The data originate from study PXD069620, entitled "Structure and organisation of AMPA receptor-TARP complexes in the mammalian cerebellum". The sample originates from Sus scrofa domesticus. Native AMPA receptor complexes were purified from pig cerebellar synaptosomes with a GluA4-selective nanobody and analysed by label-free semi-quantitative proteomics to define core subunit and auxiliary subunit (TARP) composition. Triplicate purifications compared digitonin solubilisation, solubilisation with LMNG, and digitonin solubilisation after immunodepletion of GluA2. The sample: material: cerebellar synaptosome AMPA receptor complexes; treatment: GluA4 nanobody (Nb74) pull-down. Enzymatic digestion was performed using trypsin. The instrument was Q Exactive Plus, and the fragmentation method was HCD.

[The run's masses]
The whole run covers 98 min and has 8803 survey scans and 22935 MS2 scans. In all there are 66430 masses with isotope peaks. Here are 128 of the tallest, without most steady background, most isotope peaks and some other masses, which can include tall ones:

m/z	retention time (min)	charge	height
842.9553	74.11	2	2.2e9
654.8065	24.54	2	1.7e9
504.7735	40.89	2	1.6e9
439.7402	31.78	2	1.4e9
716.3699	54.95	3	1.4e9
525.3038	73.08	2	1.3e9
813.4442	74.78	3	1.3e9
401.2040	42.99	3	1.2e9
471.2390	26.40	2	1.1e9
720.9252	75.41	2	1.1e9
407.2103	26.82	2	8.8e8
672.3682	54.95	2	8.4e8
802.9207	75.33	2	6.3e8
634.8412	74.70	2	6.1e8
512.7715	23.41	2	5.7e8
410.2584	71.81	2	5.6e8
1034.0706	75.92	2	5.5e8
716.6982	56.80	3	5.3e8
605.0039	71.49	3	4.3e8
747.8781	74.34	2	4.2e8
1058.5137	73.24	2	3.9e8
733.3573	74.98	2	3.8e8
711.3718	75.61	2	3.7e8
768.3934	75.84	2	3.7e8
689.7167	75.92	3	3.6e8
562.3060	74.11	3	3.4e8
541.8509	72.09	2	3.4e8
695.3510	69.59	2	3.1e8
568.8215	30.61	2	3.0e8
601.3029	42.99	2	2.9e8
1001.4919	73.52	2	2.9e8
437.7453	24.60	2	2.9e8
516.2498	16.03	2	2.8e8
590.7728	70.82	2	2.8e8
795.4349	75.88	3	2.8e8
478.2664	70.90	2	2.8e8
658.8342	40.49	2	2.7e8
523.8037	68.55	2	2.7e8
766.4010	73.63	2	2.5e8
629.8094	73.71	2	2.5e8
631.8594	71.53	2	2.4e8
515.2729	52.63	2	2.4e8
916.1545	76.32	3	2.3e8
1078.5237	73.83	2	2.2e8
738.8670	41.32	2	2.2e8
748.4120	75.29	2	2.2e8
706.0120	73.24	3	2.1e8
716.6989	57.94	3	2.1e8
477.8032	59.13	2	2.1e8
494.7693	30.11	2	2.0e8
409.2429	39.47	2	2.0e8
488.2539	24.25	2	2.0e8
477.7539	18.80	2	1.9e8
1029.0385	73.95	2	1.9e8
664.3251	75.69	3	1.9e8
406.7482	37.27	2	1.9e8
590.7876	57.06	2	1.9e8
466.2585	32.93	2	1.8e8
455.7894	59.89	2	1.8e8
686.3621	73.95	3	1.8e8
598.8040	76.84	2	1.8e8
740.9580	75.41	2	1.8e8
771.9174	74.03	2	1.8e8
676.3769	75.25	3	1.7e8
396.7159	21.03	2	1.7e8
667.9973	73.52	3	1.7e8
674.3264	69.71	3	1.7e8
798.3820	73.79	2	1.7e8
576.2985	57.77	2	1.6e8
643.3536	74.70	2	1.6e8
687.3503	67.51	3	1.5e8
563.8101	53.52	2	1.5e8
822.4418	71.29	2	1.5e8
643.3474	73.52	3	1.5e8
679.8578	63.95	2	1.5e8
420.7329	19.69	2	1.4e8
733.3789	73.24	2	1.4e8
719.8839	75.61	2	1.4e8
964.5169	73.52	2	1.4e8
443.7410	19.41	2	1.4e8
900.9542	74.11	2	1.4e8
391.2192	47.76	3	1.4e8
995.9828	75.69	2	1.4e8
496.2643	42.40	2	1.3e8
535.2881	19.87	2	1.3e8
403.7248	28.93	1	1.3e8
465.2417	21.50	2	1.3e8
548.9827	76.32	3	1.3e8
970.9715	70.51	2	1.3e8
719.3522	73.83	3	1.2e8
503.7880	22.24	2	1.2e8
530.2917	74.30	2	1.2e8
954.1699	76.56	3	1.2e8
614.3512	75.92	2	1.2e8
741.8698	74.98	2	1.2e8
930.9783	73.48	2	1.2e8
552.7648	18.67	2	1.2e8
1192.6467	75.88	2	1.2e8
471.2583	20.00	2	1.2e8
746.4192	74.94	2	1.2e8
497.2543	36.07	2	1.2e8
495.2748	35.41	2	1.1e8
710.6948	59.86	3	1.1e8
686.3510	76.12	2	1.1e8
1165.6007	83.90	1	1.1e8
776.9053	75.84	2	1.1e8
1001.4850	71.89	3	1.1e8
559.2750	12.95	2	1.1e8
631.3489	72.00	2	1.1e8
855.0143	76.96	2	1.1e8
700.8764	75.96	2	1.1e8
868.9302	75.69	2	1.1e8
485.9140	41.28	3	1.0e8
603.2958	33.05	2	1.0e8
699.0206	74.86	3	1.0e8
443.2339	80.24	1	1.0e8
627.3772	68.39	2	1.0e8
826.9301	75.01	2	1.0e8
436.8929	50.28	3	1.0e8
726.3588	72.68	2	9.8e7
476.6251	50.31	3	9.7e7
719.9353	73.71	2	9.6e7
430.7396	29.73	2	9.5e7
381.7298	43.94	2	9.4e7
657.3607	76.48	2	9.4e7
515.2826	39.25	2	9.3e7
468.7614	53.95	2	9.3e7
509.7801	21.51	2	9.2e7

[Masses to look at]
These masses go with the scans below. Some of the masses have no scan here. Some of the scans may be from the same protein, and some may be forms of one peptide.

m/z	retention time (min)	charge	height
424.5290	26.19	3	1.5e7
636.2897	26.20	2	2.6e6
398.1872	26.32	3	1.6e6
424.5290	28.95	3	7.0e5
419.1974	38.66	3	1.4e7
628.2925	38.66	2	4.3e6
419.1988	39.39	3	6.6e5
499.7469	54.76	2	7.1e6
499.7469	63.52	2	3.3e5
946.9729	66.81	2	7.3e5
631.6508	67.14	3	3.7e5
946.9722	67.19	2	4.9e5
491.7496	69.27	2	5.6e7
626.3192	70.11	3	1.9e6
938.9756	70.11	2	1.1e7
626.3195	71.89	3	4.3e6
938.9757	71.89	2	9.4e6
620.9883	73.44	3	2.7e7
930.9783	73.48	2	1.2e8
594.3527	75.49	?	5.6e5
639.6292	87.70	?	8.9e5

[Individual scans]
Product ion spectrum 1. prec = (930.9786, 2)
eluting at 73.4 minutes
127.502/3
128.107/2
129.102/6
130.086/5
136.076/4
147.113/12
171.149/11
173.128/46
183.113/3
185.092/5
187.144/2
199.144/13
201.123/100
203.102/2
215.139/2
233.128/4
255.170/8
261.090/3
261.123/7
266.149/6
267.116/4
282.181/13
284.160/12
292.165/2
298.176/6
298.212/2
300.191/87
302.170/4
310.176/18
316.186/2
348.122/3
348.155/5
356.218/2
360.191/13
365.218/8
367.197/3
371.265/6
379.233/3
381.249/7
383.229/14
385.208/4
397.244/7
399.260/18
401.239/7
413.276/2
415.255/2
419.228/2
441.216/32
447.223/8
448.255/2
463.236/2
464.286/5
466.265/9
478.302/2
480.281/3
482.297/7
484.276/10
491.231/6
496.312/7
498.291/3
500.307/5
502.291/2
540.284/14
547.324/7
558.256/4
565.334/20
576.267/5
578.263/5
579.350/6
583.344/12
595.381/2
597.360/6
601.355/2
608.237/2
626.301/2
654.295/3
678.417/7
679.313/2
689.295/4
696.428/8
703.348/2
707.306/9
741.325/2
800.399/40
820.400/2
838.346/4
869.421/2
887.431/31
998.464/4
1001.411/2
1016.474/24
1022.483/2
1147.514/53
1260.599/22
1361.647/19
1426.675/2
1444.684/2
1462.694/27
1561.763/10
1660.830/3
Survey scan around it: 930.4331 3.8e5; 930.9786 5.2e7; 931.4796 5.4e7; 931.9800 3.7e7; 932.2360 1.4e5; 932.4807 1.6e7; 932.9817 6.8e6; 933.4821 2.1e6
Candidates:
#1 TVVVTTIMESPYVMYK (confident)
From: Glutamate receptor (A0A480ECV5)
Explained peaks:
- y1-H2O, 129.102
- y1-NH3, 130.086
- imm Y, 136.076
- y1, 147.113
- internal VV-CO, 171.149
- a2, 173.128
- b2-H2O, 183.113
- internal SP, 185.092
- internal TI-CO, 187.144
- internal VV, 199.144
- b2, 201.123
- internal TT, 203.102
- internal TI, 215.139
- internal PY-CO, 233.128
- internal ME, 261.090
- internal PY, 261.123
- b3-H2O, 282.181
- internal VTT-H2O, 284.160
- y2-H2O, 292.165
- internal TTI-H2O, 298.176
- internal VVV, 298.212
- b3, 300.191
- internal VTT, 302.170
- y2, 310.176
- internal TTI, 316.186
- internal MES, 348.122
- internal SPY, 348.155
- internal PYV, 360.191
- a4, 371.265
- b4-H2O, 381.249
- b4, 399.260
- internal VVTT, 401.239
- internal VTTI, 415.255
- y3, 441.216
- internal TTIM, 447.223
- b5-H2O, 482.297
- internal PYVM, 491.231
- b5, 500.307
- y4, 540.284
- b6-H2O, 583.344
- b6, 601.355
- internal PYVMY, 654.295
- b7-H2O, 696.428
- y5, 703.348
- y6, 800.399
- y7-H2O, 869.421
- y7, 887.431
- y8-H2O, 998.464
- y8, 1016.474
- y9, 1147.514
- y10, 1260.599
- y11, 1361.647
- y12-H2O, 1444.684
- y12, 1462.694
- y13, 1561.763
- y14, 1660.830

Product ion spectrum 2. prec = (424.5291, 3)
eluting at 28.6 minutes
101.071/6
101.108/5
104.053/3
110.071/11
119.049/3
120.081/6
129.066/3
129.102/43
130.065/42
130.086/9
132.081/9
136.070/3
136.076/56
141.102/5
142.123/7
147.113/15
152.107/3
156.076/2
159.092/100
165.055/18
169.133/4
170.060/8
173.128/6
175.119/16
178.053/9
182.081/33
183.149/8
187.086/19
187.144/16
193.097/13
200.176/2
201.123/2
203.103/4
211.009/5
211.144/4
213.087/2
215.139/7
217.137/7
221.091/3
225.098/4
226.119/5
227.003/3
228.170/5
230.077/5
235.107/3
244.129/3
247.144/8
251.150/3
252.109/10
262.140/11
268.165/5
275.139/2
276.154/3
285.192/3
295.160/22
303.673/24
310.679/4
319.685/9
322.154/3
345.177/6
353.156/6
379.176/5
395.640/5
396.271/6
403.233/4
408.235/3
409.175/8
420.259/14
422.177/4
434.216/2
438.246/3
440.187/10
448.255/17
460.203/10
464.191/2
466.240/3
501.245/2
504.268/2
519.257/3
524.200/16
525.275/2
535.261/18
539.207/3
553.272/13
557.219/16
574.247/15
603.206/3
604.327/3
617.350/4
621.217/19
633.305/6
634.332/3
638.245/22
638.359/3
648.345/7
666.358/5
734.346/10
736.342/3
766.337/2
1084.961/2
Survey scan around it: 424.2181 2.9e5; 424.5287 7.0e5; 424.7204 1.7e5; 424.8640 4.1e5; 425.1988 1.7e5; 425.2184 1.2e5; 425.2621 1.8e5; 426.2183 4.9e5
Candidates:
#1 KVGYWNDM[Oxidation]DK (confident)
From: Glutamate receptor (A0A480ECV5)
Explained peaks:
- a1, 101.108
- imm M, 104.053
- y1-H2O, 129.102
- y1-NH3, 130.086
- imm Y, 136.076
- y1, 147.113
- imm W, 159.092
- a2, 200.176
- b2-NH3, 211.144
- b2, 228.170
- y2-H2O, 244.129
- y2, 262.140
- b3-NH3, 268.165
- b3, 285.192
- y3-CH4SO, 345.177
- y3, 409.175
- a4, 420.259
- b4, 448.255
- y4-CH4SO, 460.203
- internal YWN, 464.191
- y4, 524.200
- y5-CH4SO, 574.247
- y5-NH3, 621.217
- b5, 634.332
- y5, 638.245

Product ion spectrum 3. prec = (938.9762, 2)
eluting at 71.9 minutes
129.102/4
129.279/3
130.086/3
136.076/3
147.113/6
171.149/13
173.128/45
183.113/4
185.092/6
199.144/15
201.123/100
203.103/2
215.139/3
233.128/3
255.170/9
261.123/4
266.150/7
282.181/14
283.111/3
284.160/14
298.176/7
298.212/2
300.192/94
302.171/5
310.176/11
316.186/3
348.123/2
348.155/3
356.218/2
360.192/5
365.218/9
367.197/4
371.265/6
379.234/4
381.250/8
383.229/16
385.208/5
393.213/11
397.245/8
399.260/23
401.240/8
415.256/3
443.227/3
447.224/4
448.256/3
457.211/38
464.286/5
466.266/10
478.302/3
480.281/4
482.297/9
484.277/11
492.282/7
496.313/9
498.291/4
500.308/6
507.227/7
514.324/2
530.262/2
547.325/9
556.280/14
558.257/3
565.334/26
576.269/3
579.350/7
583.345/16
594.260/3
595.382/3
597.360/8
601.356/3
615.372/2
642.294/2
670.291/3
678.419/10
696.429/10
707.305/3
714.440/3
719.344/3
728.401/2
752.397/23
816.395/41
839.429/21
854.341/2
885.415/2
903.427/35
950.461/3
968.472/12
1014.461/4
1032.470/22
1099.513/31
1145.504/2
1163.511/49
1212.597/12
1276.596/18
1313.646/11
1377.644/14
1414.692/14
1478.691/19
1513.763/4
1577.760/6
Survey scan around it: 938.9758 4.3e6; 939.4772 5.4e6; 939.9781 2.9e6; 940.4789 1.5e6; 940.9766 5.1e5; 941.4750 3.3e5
Relative to scan 1, this peptide measures about 16.00 Da heavier. The peaks in common include that scan's b2, b3, b4, b5, b6, y1 and y2. Shifted by that mass: scan 1's y3 to 457.211, y4 to 556.280, y5 to 719.344, y6 to 816.395, y7 to 903.427.
Candidates:
#1 TVVVTTIMESPYVM[Oxidation]YK (confident)
From: Glutamate receptor (A0A480ECV5)
Explained peaks:
- y1-H2O, 129.102
- y1-NH3, 130.086
- imm Y, 136.076
- y1, 147.113
- internal VV-CO, 171.149
- a2, 173.128
- b2-H2O, 183.113
- internal SP, 185.092
- internal VV, 199.144
- b2, 201.123
- internal TT, 203.103
- internal TI, 215.139
- internal PY-CO, 233.128
- internal PY, 261.123
- b3-H2O, 282.181
- internal VTT-H2O, 284.160
- internal TTI-H2O, 298.176
- internal VVV, 298.212
- b3, 300.192
- internal VTT, 302.171
- y2, 310.176
- internal TTI, 316.186
- internal MES, 348.123
- internal SPY, 348.155
- internal PYV, 360.192
- a4, 371.265
- b4-H2O, 381.250
- y3-CH4SO, 393.213
- b4, 399.260
- internal VVTT, 401.240
- internal VTTI, 415.256
- internal TTIM, 447.224
- y3, 457.211
- b5-H2O, 482.297
- y4-CH4SO, 492.282
- b5, 500.308
- internal PYVM[Oxidation], 507.227
- y4, 556.280
- b6-H2O, 583.345
- b6, 601.356
- internal PYVM[Oxidation]Y, 670.291
- b7-H2O, 696.429
- b7, 714.440
- y5, 719.344
- y6-CH4SO, 752.397
- y6, 816.395
- y7-CH4SO, 839.429
- y7-H2O, 885.415
- y7, 903.427
- y8-CH4SO, 968.472
- y8-H2O, 1014.461
- y8, 1032.470
- y9-CH4SO, 1099.513
- y9-H2O, 1145.504
- y9, 1163.511
- y10-CH4SO, 1212.597
- y10, 1276.596
- y11-CH4SO, 1313.646
- y11, 1377.644
- y12-CH4SO, 1414.692
- y12, 1478.691
- y13-CH4SO, 1513.763
- y13, 1577.760

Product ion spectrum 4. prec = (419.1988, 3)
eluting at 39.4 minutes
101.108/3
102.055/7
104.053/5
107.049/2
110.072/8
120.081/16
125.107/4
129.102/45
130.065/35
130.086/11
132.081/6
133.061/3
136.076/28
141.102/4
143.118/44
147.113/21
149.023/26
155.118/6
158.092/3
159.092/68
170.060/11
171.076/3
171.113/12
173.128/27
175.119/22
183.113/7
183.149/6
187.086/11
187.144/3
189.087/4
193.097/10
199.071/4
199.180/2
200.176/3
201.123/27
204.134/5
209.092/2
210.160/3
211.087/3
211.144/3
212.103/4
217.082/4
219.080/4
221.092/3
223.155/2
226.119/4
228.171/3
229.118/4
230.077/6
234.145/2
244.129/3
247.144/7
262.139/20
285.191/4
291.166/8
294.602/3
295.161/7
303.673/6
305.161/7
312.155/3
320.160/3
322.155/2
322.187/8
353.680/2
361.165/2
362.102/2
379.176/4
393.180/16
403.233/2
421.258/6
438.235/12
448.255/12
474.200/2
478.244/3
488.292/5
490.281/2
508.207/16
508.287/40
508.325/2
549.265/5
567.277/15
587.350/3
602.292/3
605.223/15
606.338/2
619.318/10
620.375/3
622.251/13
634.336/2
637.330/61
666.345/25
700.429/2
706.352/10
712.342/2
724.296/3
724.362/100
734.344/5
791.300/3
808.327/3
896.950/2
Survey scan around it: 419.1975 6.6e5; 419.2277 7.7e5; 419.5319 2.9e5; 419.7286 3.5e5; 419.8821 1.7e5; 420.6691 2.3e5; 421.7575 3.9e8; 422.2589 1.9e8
Relative to scan 2, the neutral mass is about 15.99 Da lighter. Recurring here: that scan's b2, b3, b4, b5, y1 and y2. Shifted by that mass: scan 2's y3 to 393.180, y4 to 508.207, y5 to 622.251.
Candidates:
#1 KVGYWNDMDK (confident)
From: Glutamate receptor (A0A480ECV5)
Explained peaks:
- a1, 101.108
- imm M, 104.053
- y1-H2O, 129.102
- y1-NH3, 130.086
- imm Y, 136.076
- y1, 147.113
- imm W, 159.092
- a2, 200.176
- b2-H2O, 210.160
- b2-NH3, 211.144
- b2, 228.171
- y2-H2O, 244.129
- y2, 262.139
- b3, 285.191
- internal VGY, 320.160
- internal DMD, 362.102
- y3, 393.180
- b4, 448.255
- y4, 508.207
- y5-NH3, 605.223
- a5, 606.338
- y5, 622.251
- b5, 634.336
- y6-NH3, 791.300
- y6, 808.327

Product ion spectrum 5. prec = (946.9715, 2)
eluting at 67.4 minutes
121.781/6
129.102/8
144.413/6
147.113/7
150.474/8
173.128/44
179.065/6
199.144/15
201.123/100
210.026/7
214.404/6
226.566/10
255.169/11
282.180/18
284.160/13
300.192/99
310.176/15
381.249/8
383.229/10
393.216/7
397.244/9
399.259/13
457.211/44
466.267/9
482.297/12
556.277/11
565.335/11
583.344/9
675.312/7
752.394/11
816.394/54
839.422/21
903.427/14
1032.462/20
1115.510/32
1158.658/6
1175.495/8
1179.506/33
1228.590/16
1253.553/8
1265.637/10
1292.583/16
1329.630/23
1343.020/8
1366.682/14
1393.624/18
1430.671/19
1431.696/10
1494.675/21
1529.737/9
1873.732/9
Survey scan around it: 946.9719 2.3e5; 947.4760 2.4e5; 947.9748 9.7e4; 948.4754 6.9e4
Against scan 3, the neutral mass is about 15.99 Da heavier. The peaks in common include scan 3's b4, y1, y2, y3, y4, y6, y7 and y8. Shifted by that mass: scan 3's y9 to 1179.506, y10 to 1292.583, y11 to 1393.624, y12 to 1494.675.
Candidates:
#1 TVVVTTIM[Oxidation]ESPYVM[Oxidation]YK (confident)
From: Glutamate receptor (A0A480ECV5)
Explained peaks:
- y1-H2O, 129.102
- y1, 147.113
- a2, 173.128
- internal VV, 199.144
- b2, 201.123
- b3-H2O, 282.180
- b3, 300.192
- y2, 310.176
- b4-H2O, 381.249
- b4, 399.259
- y3, 457.211
- b5-H2O, 482.297
- y4, 556.277
- b6-H2O, 583.344
- y6-CH4SO, 752.394
- y6, 816.394
- y7, 903.427
- y8, 1032.462
- y9-CH4SO, 1115.510
- y9, 1179.506
- y10-CH4SO, 1228.590
- y10, 1292.583
- y11-CH4SO, 1329.630
- y11, 1393.624
- y12, 1494.675

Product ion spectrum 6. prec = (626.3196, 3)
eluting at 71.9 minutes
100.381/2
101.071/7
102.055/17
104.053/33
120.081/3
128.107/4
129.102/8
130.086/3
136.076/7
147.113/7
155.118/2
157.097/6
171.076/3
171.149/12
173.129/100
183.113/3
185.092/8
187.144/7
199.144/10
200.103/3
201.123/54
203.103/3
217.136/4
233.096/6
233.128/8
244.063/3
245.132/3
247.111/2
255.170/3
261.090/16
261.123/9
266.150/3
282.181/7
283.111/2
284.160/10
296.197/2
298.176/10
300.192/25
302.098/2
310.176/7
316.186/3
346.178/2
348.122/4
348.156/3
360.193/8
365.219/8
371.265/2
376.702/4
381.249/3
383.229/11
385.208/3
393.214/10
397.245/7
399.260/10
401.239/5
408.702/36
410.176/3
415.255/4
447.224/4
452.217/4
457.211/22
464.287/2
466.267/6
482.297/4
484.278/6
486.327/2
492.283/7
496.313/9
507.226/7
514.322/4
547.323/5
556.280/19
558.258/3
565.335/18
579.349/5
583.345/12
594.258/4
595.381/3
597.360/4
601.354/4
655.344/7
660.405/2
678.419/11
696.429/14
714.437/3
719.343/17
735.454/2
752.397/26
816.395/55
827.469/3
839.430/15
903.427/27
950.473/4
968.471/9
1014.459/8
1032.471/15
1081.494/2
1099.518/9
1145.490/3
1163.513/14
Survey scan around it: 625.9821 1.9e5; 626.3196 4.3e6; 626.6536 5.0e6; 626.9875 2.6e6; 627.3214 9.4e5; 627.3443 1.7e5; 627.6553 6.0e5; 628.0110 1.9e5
The same neutral mass as scan 3, in a different charge state and at about the same time. Recurring here: scan 3's y2, y3, y4, y5, y6, y7, y8 and y9.
Candidates:
#1 TVVVTTIMESPYVM[Oxidation]YK (confident)
From: Glutamate receptor (A0A480ECV5)
Explained peaks:
- imm E, 102.055
- imm M, 104.053
- y1-H2O, 129.102
- y1-NH3, 130.086
- imm Y, 136.076
- y1, 147.113
- internal SP-CO, 157.097
- internal VV-CO, 171.149
- a2, 173.129
- b2-H2O, 183.113
- internal SP, 185.092
- internal VV, 199.144
- b2, 201.123
- internal TT, 203.103
- internal IM-CO, 217.136
- internal ME-CO, 233.096
- internal PY-CO, 233.128
- internal IM, 245.132
- internal VM[Oxidation], 247.111
- internal ME, 261.090
- internal PY, 261.123
- b3-H2O, 282.181
- internal TTI-H2O, 298.176
- b3, 300.192
- y2, 310.176
- internal TTI, 316.186
- internal TIM, 346.178
- internal MES, 348.122
- internal SPY, 348.156
- internal PYV, 360.193
- a4, 371.265
- y6-CH4SO 2+, 376.702
- b4-H2O, 381.249
- y3-CH4SO, 393.214
- b4, 399.260
- internal VVTT, 401.239
- y6 2+, 408.702
- internal YVM[Oxidation], 410.176
- internal VTTI, 415.255
- internal TTIM, 447.224
- y7 2+, 452.217
- y3, 457.211
- b5-H2O, 482.297
- y4-CH4SO, 492.283
- internal PYVM[Oxidation], 507.226
- y4, 556.280
- b6-H2O, 583.345
- b6, 601.354
- y5-CH4SO, 655.344
- b7-H2O, 696.429
- b7, 714.437
- y5, 719.343
- y6-CH4SO, 752.397
- y6, 816.395
- b8-H2O, 827.469
- y7-CH4SO, 839.430
- y7, 903.427
- y8-CH4SO, 968.471
- y8-H2O, 1014.459
- y8, 1032.471
- y9-CH4SO, 1099.518
- y9-H2O, 1145.490
- y9, 1163.513

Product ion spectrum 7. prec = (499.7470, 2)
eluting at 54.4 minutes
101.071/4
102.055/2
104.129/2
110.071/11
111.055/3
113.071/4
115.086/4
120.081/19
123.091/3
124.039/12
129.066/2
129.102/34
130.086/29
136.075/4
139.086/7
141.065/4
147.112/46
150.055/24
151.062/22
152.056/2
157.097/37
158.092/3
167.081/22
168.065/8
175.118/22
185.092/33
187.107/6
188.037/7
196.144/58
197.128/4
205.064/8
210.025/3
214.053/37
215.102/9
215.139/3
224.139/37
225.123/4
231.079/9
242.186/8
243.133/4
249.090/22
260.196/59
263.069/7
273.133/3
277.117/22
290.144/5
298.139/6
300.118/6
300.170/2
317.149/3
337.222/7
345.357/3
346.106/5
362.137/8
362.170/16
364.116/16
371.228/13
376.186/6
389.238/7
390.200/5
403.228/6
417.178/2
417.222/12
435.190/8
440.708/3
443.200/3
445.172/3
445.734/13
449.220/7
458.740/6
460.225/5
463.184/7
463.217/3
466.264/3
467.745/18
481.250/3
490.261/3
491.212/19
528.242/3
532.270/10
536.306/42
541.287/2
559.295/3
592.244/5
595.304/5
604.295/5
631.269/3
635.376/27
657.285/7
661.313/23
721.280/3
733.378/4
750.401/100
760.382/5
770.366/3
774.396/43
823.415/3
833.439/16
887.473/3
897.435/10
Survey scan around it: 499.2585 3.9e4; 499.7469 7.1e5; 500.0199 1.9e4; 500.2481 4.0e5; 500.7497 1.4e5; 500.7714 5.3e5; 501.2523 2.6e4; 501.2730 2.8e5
Candidates:
#1 TM[Oxidation]DVFELK (confident)
From: Glutamate receptor (A0A480ECV5)
Explained peaks:
- imm E, 102.055
- imm F, 120.081
- y1-H2O, 129.102
- y1-NH3, 130.086
- y1, 147.112
- b2-CH4SO, 185.092
- b2-H2O, 231.079
- y2-H2O, 242.186
- b2, 249.090
- y2, 260.196
- b3-CH4SO, 300.118
- b3-H2O, 346.106
- internal M[Oxidation]DV, 362.137
- internal DVF, 362.170
- b3, 364.116
- y3-H2O, 371.228
- internal VFE, 376.186
- y3, 389.238
- internal FEL, 390.200
- y7-CH4SO 2+, 417.222
- a4, 435.190
- y7-NH3 2+, 440.708
- b4-H2O, 445.172
- y7 2+, 449.220
- b4, 463.184
- precursor-CH4SO 2+, 467.745
- internal DVFE, 491.212
- y4, 536.306
- b5-H2O, 592.244
- y5, 635.376
- b6-H2O, 721.280
- y6-NH3, 733.378
- y6, 750.401
- y7-CH4SO, 833.439
- y7, 897.435

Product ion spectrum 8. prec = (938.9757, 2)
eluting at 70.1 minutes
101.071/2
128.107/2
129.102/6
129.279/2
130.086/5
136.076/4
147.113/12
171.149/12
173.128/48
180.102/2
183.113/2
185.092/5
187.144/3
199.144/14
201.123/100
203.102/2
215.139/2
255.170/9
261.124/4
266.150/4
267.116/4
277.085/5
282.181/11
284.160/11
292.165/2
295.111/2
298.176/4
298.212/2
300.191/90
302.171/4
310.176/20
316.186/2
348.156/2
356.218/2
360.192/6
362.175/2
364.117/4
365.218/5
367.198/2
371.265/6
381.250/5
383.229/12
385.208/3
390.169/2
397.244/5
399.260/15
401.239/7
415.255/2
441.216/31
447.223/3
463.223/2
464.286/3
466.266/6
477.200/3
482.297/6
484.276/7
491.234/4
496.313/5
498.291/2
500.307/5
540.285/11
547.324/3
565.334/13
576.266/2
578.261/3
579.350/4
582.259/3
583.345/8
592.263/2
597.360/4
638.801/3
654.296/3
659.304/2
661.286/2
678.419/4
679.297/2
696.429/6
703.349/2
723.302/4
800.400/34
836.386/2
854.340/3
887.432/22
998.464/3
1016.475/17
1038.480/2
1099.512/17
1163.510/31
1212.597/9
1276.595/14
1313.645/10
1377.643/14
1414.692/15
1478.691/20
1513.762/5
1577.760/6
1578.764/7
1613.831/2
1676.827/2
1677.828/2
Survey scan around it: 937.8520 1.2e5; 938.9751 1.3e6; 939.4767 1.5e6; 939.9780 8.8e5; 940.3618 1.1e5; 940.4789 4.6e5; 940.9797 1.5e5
The same neutral mass as scan 6, in a different charge state, but 2 min earlier. A modification may sit on another residue here, which would move the fragments between the two sites. The peaks in common include that scan's b2, b3, b4, y1, y2 and y9.
Candidates:
#1 TVVVTTIM[Oxidation]ESPYVMYK (confident)
From: Glutamate receptor (A0A480ECV5)
Explained peaks:
- y1-H2O, 129.102
- y1-NH3, 130.086
- imm Y, 136.076
- y1, 147.113
- internal VV-CO, 171.149
- a2, 173.128
- b2-H2O, 183.113
- internal SP, 185.092
- internal TI-CO, 187.144
- internal VV, 199.144
- b2, 201.123
- internal TT, 203.102
- internal TI, 215.139
- internal PY, 261.124
- internal MY-CO, 267.116
- internal M[Oxidation]E, 277.085
- b3-H2O, 282.181
- internal VTT-H2O, 284.160
- y2-H2O, 292.165
- internal MY, 295.111
- internal TTI-H2O, 298.176
- internal VVV, 298.212
- b3, 300.191
- internal VTT, 302.171
- y2, 310.176
- internal TTI, 316.186
- internal SPY, 348.156
- internal PYV, 360.192
- internal TIM[Oxidation], 362.175
- internal M[Oxidation]ES, 364.117
- a4, 371.265
- b4-H2O, 381.250
- internal IM[Oxidation]E, 390.169
- b4, 399.260
- internal VVTT, 401.239
- internal VTTI, 415.255
- y3, 441.216
- internal SPYV, 447.223
- internal TTIM[Oxidation], 463.223
- internal IM[Oxidation]ES, 477.200
- b5-H2O, 482.297
- internal PYVM, 491.234
- b5, 500.307
- y4, 540.285
- y9 2+, 582.259
- b6-H2O, 583.345
- y10 2+, 638.801
- internal PYVMY, 654.296
- b7-H2O, 696.429
- y5, 703.349
- y6, 800.400
- y7, 887.432
- y8-H2O, 998.464
- y8, 1016.475
- y9-CH4SO, 1099.512
- y9, 1163.510
- y10-CH4SO, 1212.597
- y10, 1276.595
- y11-CH4SO, 1313.645
- y11, 1377.643
- y12-CH4SO, 1414.692
- y12, 1478.691
- y13-CH4SO, 1513.762
- y13, 1577.760
- y13 isotope, 1578.764
- y14, 1676.827
- y14 isotope, 1677.828

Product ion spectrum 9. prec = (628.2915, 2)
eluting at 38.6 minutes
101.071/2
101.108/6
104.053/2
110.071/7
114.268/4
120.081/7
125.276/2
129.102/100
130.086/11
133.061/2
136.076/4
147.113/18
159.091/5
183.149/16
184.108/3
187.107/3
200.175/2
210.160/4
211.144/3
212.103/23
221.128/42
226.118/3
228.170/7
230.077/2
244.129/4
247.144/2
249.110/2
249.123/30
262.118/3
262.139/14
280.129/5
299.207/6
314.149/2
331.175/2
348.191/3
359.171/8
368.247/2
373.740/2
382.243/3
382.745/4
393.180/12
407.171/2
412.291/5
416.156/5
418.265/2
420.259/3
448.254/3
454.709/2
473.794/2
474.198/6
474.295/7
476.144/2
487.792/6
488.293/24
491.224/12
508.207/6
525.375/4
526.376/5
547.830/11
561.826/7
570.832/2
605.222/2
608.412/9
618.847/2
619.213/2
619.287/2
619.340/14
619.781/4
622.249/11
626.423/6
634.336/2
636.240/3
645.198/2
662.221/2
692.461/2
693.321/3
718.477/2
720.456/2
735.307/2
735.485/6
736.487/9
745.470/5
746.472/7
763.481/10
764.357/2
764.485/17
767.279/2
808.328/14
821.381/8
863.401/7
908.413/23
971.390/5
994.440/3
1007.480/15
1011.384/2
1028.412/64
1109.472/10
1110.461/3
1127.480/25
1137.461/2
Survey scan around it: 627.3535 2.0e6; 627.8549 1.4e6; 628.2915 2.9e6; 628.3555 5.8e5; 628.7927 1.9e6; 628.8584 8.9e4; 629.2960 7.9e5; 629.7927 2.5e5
Same neutral mass as scan 4, at another charge. Recurring here: that scan's b4, b5, y1, y2, y3, y4, y5 and y6.
Candidates:
#1 KVGYWNDMDK (confident)
From: Glutamate receptor (A0A480ECV5)
Explained peaks:
- a1, 101.108
- imm M, 104.053
- y1-H2O, 129.102
- y1-NH3, 130.086
- imm Y, 136.076
- y1, 147.113
- imm W, 159.091
- a2, 200.175
- b2-H2O, 210.160
- b2-NH3, 211.144
- b2, 228.170
- y2-H2O, 244.129
- y2, 262.139
- y3, 393.180
- internal GYW, 407.171
- internal WND, 416.156
- a4, 420.259
- b4, 448.254
- internal NDMD, 476.144
- y4, 508.207
- y5-NH3, 605.222
- precursor-H2O 2+, 619.287
- precursor-NH3 2+, 619.781
- y5, 622.249
- b5, 634.336
- y6, 808.328
- b7, 863.401
- y7, 971.390
- b8, 994.440
- y8-NH3, 1011.384
- y8, 1028.412
- b9, 1109.472
- y9-NH3, 1110.461
- y9, 1127.480
Probably co-isolated: TFVSGAC[Carbamidomethyl]DASIK, charge 2, m/z 628.30; its peaks: b2 249.123, b3 348.191, y4 418.265, y6 693.321, y7 764.357, y8 821.381, y9 908.413, y10 1007.480

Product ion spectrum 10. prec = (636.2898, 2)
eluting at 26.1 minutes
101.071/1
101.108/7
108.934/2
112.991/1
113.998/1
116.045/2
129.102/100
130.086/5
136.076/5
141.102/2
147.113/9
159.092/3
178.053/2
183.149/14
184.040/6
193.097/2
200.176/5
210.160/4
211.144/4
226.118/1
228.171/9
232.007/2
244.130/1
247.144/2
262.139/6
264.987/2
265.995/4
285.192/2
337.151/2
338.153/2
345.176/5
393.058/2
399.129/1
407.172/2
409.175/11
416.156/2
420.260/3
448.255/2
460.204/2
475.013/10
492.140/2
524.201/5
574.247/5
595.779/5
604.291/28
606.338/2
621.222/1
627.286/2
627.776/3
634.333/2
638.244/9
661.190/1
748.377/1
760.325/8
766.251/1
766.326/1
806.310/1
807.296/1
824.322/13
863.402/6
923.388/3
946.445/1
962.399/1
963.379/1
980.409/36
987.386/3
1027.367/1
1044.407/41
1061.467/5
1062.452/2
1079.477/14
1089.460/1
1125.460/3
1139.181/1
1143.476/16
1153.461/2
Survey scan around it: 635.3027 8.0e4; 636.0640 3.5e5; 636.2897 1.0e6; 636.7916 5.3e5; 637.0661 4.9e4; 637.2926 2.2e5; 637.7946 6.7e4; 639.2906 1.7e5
Same neutral mass as scan 2, in a different charge state, but 2 min earlier. The peaks in common include that scan's b3, b4, b5, y1, y2, y3, y4 and y5.
Candidates:
#1 KVGYWNDM[Oxidation]DK (confident)
From: Glutamate receptor (A0A480ECV5)
Explained peaks:
- a1, 101.108
- y1-H2O, 129.102
- y1-NH3, 130.086
- imm Y, 136.076
- y1, 147.113
- imm W, 159.092
- a2, 200.176
- b2-H2O, 210.160
- b2-NH3, 211.144
- b2, 228.171
- y2-H2O, 244.130
- y2, 262.139
- b3, 285.192
- y3-CH4SO, 345.176
- internal GYW, 407.172
- y3, 409.175
- internal WND, 416.156
- a4, 420.260
- b4, 448.255
- y4-CH4SO, 460.204
- internal NDM[Oxidation]D, 492.140
- y4, 524.201
- y5-CH4SO, 574.247
- precursor-CH4SO 2+, 604.291
- a5, 606.338
- y5-NH3, 621.222
- precursor-H2O 2+, 627.286
- precursor-NH3 2+, 627.776
- b5, 634.333
- y5, 638.244
- b6, 748.377
- y6-CH4SO, 760.325
- y6-H2O, 806.310
- y6-NH3, 807.296
- y6, 824.322
- b7, 863.402
- y7-CH4SO, 923.388
- b8-CH4SO, 946.445
- y8-CH4SO, 980.409
- y7, 987.386
- y8, 1044.407
- b9-CH4SO, 1061.467
- y9-CH4SO, 1079.477
- b9, 1125.460
- y9, 1143.476

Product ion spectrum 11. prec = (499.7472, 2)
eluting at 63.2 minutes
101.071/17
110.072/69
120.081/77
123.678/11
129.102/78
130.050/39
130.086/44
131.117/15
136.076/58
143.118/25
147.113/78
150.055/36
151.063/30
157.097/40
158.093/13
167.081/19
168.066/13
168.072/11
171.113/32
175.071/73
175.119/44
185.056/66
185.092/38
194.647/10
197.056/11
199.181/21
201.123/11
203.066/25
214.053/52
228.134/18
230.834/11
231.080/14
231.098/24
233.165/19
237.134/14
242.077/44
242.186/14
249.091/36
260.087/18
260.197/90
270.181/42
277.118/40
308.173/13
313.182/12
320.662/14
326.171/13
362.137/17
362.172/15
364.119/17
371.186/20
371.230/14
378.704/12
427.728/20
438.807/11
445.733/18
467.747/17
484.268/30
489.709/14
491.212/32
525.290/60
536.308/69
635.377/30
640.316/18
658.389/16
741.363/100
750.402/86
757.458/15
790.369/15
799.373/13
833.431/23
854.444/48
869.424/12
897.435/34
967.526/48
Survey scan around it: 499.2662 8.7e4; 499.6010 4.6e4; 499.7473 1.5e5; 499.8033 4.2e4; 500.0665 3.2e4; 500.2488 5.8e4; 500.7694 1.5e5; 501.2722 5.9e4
Same precursor as scan 7, but 9 min later. The peaks in common include that scan's b2, b3, y1, y2, y4, y5, y6 and y7.
Candidates:
#1 TM[Oxidation]DVFELK (confident)
From: Glutamate receptor (A0A480ECV5)
Explained peaks:
- imm F, 120.081
- y1-H2O, 129.102
- y1-NH3, 130.086
- y1, 147.113
- b2-CH4SO, 185.092
- b2-H2O, 231.080
- y2-H2O, 242.186
- b2, 249.091
- y2, 260.197
- internal M[Oxidation]DV, 362.137
- internal DVF, 362.172
- b3, 364.119
- y3-H2O, 371.230
- precursor-CH4SO 2+, 467.747
- internal DVFE, 491.212
- y4, 536.308
- y5, 635.377
- y6, 750.402
- y7, 897.435

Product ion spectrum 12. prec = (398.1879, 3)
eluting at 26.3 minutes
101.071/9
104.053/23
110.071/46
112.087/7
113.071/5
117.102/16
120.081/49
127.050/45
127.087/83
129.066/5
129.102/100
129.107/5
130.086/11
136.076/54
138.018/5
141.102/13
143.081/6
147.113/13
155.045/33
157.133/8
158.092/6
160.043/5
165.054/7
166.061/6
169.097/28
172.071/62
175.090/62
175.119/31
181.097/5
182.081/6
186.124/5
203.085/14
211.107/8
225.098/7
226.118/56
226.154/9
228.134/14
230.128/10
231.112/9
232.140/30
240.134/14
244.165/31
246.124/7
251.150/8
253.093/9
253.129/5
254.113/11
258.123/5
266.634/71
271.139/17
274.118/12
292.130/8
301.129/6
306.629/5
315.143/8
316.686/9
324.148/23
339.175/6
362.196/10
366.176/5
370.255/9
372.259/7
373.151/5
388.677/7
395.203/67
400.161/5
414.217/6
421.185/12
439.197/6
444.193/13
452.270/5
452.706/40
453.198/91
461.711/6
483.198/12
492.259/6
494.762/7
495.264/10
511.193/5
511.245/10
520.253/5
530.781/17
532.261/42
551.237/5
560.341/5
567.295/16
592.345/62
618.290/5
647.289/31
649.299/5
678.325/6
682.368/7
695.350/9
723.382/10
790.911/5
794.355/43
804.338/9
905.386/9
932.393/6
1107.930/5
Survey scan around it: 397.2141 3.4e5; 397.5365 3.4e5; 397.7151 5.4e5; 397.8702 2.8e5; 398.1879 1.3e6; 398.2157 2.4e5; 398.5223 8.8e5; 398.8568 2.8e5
Candidates:
#1 GNVQFDHYGR (confident)
From: Glutamate receptor (A0A480ECV5)
Explained peaks:
- imm Q, 101.071
- imm H, 110.071
- imm R-NH3, 112.087
- imm F, 120.081
- imm Y, 136.076
- b2-NH3, 155.045
- y1-NH3, 158.092
- b2, 172.071
- y1, 175.119
- internal DH-CO, 225.098
- internal VQ, 228.134
- y2, 232.140
- internal DH, 253.093
- b3-H2O, 253.129
- b3-NH3, 254.113
- y4-NH3 2+, 258.123
- y4 2+, 266.634
- b3, 271.139
- internal HY, 301.129
- y5-H2O 2+, 315.143
- y5 2+, 324.148
- y6-H2O 2+, 388.677
- y3, 395.203
- internal FDH, 400.161
- y7-H2O 2+, 452.706
- y7-NH3 2+, 453.198
- y7 2+, 461.711
- y8 2+, 511.245
- y4, 532.261
- y5, 647.289
- y6, 794.355
- y7-NH3, 905.386

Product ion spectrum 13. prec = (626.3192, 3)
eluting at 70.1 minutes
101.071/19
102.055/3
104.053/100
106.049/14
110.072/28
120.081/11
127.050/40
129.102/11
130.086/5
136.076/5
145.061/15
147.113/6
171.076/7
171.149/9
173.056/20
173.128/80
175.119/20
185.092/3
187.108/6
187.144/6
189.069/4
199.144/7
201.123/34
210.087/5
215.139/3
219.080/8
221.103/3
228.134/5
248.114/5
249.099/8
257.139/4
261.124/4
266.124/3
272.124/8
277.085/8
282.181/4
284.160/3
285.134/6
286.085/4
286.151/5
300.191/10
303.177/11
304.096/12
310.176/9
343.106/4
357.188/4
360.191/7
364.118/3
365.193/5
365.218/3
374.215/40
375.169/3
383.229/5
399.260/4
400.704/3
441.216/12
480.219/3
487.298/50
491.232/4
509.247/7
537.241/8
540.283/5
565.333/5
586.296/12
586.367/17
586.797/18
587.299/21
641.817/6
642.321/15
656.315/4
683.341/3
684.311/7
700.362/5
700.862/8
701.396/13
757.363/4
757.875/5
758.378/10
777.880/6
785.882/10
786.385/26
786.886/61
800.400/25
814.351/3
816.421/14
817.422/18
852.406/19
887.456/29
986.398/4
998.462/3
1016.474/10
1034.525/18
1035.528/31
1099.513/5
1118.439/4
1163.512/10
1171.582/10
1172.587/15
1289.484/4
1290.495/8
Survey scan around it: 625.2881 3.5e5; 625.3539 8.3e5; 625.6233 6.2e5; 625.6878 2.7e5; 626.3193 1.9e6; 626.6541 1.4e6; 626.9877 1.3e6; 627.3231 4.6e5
The same neutral mass as scan 8, at another charge and at about the same time. The peaks in common include that scan's b4, y1, y2, y3, y4, y6, y8 and y9.
Candidates:
#1 TVVVTTIM[Oxidation]ESPYVMYK (confident)
From: Glutamate receptor (A0A480ECV5)
Explained peaks:
- imm E, 102.055
- imm M, 104.053
- y1-H2O, 129.102
- y1-NH3, 130.086
- imm Y, 136.076
- y1, 147.113
- a2, 173.128
- b2, 201.123
- b3-H2O, 282.181
- b3, 300.191
- y2, 310.176
- internal PYV, 360.191
- internal M[Oxidation]ES, 364.118
- b4, 399.260
- y6 2+, 400.704
- y3, 441.216
- internal PYVM, 491.232
- y4, 540.283
- y6, 800.400
- y8-H2O, 998.462
- y8, 1016.474
- y9-CH4SO, 1099.513
- y9, 1163.512

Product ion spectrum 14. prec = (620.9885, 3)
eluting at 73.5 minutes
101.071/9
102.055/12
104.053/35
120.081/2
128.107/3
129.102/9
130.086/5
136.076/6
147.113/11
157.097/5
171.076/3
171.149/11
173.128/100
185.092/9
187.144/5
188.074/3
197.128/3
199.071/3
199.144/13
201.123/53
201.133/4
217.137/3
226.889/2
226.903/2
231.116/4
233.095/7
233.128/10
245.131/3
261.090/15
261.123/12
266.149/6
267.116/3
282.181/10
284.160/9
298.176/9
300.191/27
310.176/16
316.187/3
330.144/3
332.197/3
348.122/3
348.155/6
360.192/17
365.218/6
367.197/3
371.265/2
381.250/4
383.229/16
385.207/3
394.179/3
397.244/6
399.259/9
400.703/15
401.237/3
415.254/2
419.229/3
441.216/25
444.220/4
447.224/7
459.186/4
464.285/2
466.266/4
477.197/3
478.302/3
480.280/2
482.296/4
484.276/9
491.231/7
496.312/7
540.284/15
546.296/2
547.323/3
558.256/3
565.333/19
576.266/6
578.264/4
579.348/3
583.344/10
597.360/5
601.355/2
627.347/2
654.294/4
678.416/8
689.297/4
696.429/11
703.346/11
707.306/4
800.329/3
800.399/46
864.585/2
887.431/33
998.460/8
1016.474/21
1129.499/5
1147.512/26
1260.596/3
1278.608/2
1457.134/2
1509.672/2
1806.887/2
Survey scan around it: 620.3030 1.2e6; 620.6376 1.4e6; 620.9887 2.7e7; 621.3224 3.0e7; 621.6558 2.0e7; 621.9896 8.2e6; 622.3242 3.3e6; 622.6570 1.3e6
Same neutral mass as scan 1, in a different charge state and at about the same time. Recurring here: scan 1's y3, y4, y5, y6, y7, y8, y9 and y10.
Candidates:
#1 TVVVTTIMESPYVMYK (confident)
From: Glutamate receptor (A0A480ECV5)
Explained peaks:
- imm E, 102.055
- imm M, 104.053
- y1-H2O, 129.102
- y1-NH3, 130.086
- imm Y, 136.076
- y1, 147.113
- internal SP-CO, 157.097
- internal VV-CO, 171.149
- a2, 173.128
- internal SP, 185.092
- internal VV, 199.144
- b2, 201.123
- internal IM-CO, 217.137
- internal VM, 231.116
- internal ME-CO, 233.095
- internal PY-CO, 233.128
- internal IM, 245.131
- internal ME, 261.090
- internal PY, 261.123
- b3-H2O, 282.181
- internal TTI-H2O, 298.176
- b3, 300.191
- y2, 310.176
- internal TTI, 316.187
- internal SPY-H2O, 330.144
- internal MES, 348.122
- internal SPY, 348.155
- internal PYV, 360.192
- a4, 371.265
- b4-H2O, 381.250
- internal YVM, 394.179
- b4, 399.259
- y6 2+, 400.703
- internal VVTT, 401.237
- internal VTTI, 415.254
- y3, 441.216
- y7 2+, 444.220
- internal TTIM, 447.224
- internal ESPY, 477.197
- b5-H2O, 482.296
- internal PYVM, 491.231
- y4, 540.284
- b6-H2O, 583.344
- b6, 601.355
- internal PYVMY, 654.294
- b7-H2O, 696.429
- y5, 703.346
- y6, 800.399
- y7, 887.431
- y8-H2O, 998.460
- y8, 1016.474
- y9-H2O, 1129.499
- y9, 1147.512
- y10, 1260.596

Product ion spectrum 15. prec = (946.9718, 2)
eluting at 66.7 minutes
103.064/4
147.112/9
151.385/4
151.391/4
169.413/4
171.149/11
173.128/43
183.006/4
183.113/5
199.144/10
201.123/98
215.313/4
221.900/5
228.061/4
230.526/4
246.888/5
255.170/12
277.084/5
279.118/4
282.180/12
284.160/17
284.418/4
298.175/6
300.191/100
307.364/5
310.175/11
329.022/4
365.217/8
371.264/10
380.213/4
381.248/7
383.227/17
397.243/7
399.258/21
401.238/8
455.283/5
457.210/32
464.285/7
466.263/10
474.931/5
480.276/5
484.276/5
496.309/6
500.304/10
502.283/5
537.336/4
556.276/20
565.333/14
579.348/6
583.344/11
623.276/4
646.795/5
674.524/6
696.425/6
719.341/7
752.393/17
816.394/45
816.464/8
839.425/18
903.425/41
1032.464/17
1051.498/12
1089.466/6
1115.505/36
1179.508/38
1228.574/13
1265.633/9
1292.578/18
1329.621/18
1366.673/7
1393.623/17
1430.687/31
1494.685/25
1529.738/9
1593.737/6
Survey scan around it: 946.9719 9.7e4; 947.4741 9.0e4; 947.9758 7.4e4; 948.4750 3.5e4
The same precursor as scan 5. Shared peaks include that scan's y4, y6, y7, y8, y9, y10, y11 and y12.
Candidates:
#1 TVVVTTIM[Oxidation]ESPYVM[Oxidation]YK (confident)
From: Glutamate receptor (A0A480ECV5)
Explained peaks:
- y1, 147.112
- internal VV-CO, 171.149
- a2, 173.128
- b2-H2O, 183.113
- internal VV, 199.144
- b2, 201.123
- internal M[Oxidation]E, 277.084
- b3-H2O, 282.180
- b3, 300.191
- y2, 310.175
- a4, 371.264
- b4-H2O, 381.248
- b4, 399.258
- internal VVTT, 401.238
- y3, 457.210
- b5, 500.304
- y4, 556.276
- b6-H2O, 583.344
- y10 2+, 646.795
- b7-H2O, 696.425
- y5, 719.341
- y6-CH4SO, 752.393
- y6, 816.394
- y7-CH4SO, 839.425
- y7, 903.425
- y8, 1032.464
- y9-CH4SO, 1115.505
- y9, 1179.508
- y10, 1292.578
- y11, 1393.623
- y12-CH4SO, 1430.687
- y12, 1494.685
- y13, 1593.737

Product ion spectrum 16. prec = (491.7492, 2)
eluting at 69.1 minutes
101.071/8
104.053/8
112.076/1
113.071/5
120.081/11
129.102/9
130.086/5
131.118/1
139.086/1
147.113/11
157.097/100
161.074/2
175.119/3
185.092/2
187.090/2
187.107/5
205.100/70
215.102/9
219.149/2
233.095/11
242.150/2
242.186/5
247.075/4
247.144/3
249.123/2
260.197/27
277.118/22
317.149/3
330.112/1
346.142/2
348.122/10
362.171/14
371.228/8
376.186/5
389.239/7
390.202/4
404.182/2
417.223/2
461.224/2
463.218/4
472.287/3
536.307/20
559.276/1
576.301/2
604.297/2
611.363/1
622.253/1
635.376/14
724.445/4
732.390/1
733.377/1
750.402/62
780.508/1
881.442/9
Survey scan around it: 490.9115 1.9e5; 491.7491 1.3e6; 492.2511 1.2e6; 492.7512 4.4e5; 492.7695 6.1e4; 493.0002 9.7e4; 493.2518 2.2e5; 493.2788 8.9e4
Against scan 7, the neutral mass is about 16.00 Da lighter. Recurring here: scan 7's y1, y2, y3, y4, y5 and y6. Shifted by that mass: scan 7's b2 to 233.095, b3 to 348.122, y7 to 881.442.
Candidates:
#1 TMDVFELK (confident)
From: Glutamate receptor (A0A480ECV5)
Explained peaks:
- imm M, 104.053
- imm F, 120.081
- y1-H2O, 129.102
- y1-NH3, 130.086
- y1, 147.113
- internal DV-CO, 187.107
- a2, 205.100
- internal DV, 215.102
- internal VF-CO, 219.149
- b2, 233.095
- y2-H2O, 242.186
- internal MD, 247.075
- internal VF, 247.144
- internal FE-CO, 249.123
- y2, 260.197
- internal FE, 277.118
- b3-H2O, 330.112
- internal MDV, 346.142
- b3, 348.122
- internal DVF, 362.171
- y3-H2O, 371.228
- internal VFE, 376.186
- y3, 389.239
- internal FEL, 390.202
- y4, 536.307
- y5, 635.376
- y6-H2O, 732.390
- y6-NH3, 733.377
- y6, 750.402
- y7, 881.442

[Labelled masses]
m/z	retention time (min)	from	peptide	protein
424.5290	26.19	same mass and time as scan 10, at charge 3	KVGYWNDM[Oxidation]DK	Glutamate receptor (A0A480ECV5)
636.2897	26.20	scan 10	KVGYWNDM[Oxidation]DK	Glutamate receptor (A0A480ECV5)
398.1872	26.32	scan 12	GNVQFDHYGR	Glutamate receptor (A0A480ECV5)
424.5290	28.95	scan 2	KVGYWNDM[Oxidation]DK	Glutamate receptor (A0A480ECV5)
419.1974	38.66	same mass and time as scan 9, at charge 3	KVGYWNDMDK	Glutamate receptor (A0A480ECV5)
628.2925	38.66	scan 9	KVGYWNDMDK	Glutamate receptor (A0A480ECV5)
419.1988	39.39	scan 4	KVGYWNDMDK	Glutamate receptor (A0A480ECV5)
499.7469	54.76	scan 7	TM[Oxidation]DVFELK	Glutamate receptor (A0A480ECV5)
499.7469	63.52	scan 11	TM[Oxidation]DVFELK	Glutamate receptor (A0A480ECV5)
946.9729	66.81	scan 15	TVVVTTIM[Oxidation]ESPYVM[Oxidation]YK	Glutamate receptor (A0A480ECV5)
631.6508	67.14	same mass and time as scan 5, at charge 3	TVVVTTIM[Oxidation]ESPYVM[Oxidation]YK	Glutamate receptor (A0A480ECV5)
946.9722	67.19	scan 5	TVVVTTIM[Oxidation]ESPYVM[Oxidation]YK	Glutamate receptor (A0A480ECV5)
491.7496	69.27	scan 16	TMDVFELK	Glutamate receptor (A0A480ECV5)
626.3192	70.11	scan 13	TVVVTTIM[Oxidation]ESPYVMYK	Glutamate receptor (A0A480ECV5)
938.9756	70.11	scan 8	TVVVTTIM[Oxidation]ESPYVMYK	Glutamate receptor (A0A480ECV5)
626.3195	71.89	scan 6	TVVVTTIMESPYVM[Oxidation]YK	Glutamate receptor (A0A480ECV5)
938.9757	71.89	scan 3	TVVVTTIMESPYVM[Oxidation]YK	Glutamate receptor (A0A480ECV5)
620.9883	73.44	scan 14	TVVVTTIMESPYVMYK	Glutamate receptor (A0A480ECV5)
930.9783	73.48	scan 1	TVVVTTIMESPYVMYK	Glutamate receptor (A0A480ECV5)
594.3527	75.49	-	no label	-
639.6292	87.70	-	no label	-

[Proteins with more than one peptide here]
- Scans 1, 2, 3, 4, 5, 6, 7, 8, 9, 10, 11, 12, 13, 14, 15 and 16: 4 peptides of Glutamate receptor (A0A480ECV5). These scans cover residues 359-368, 373-380, 386-395 and 416-431 of its 902 residues.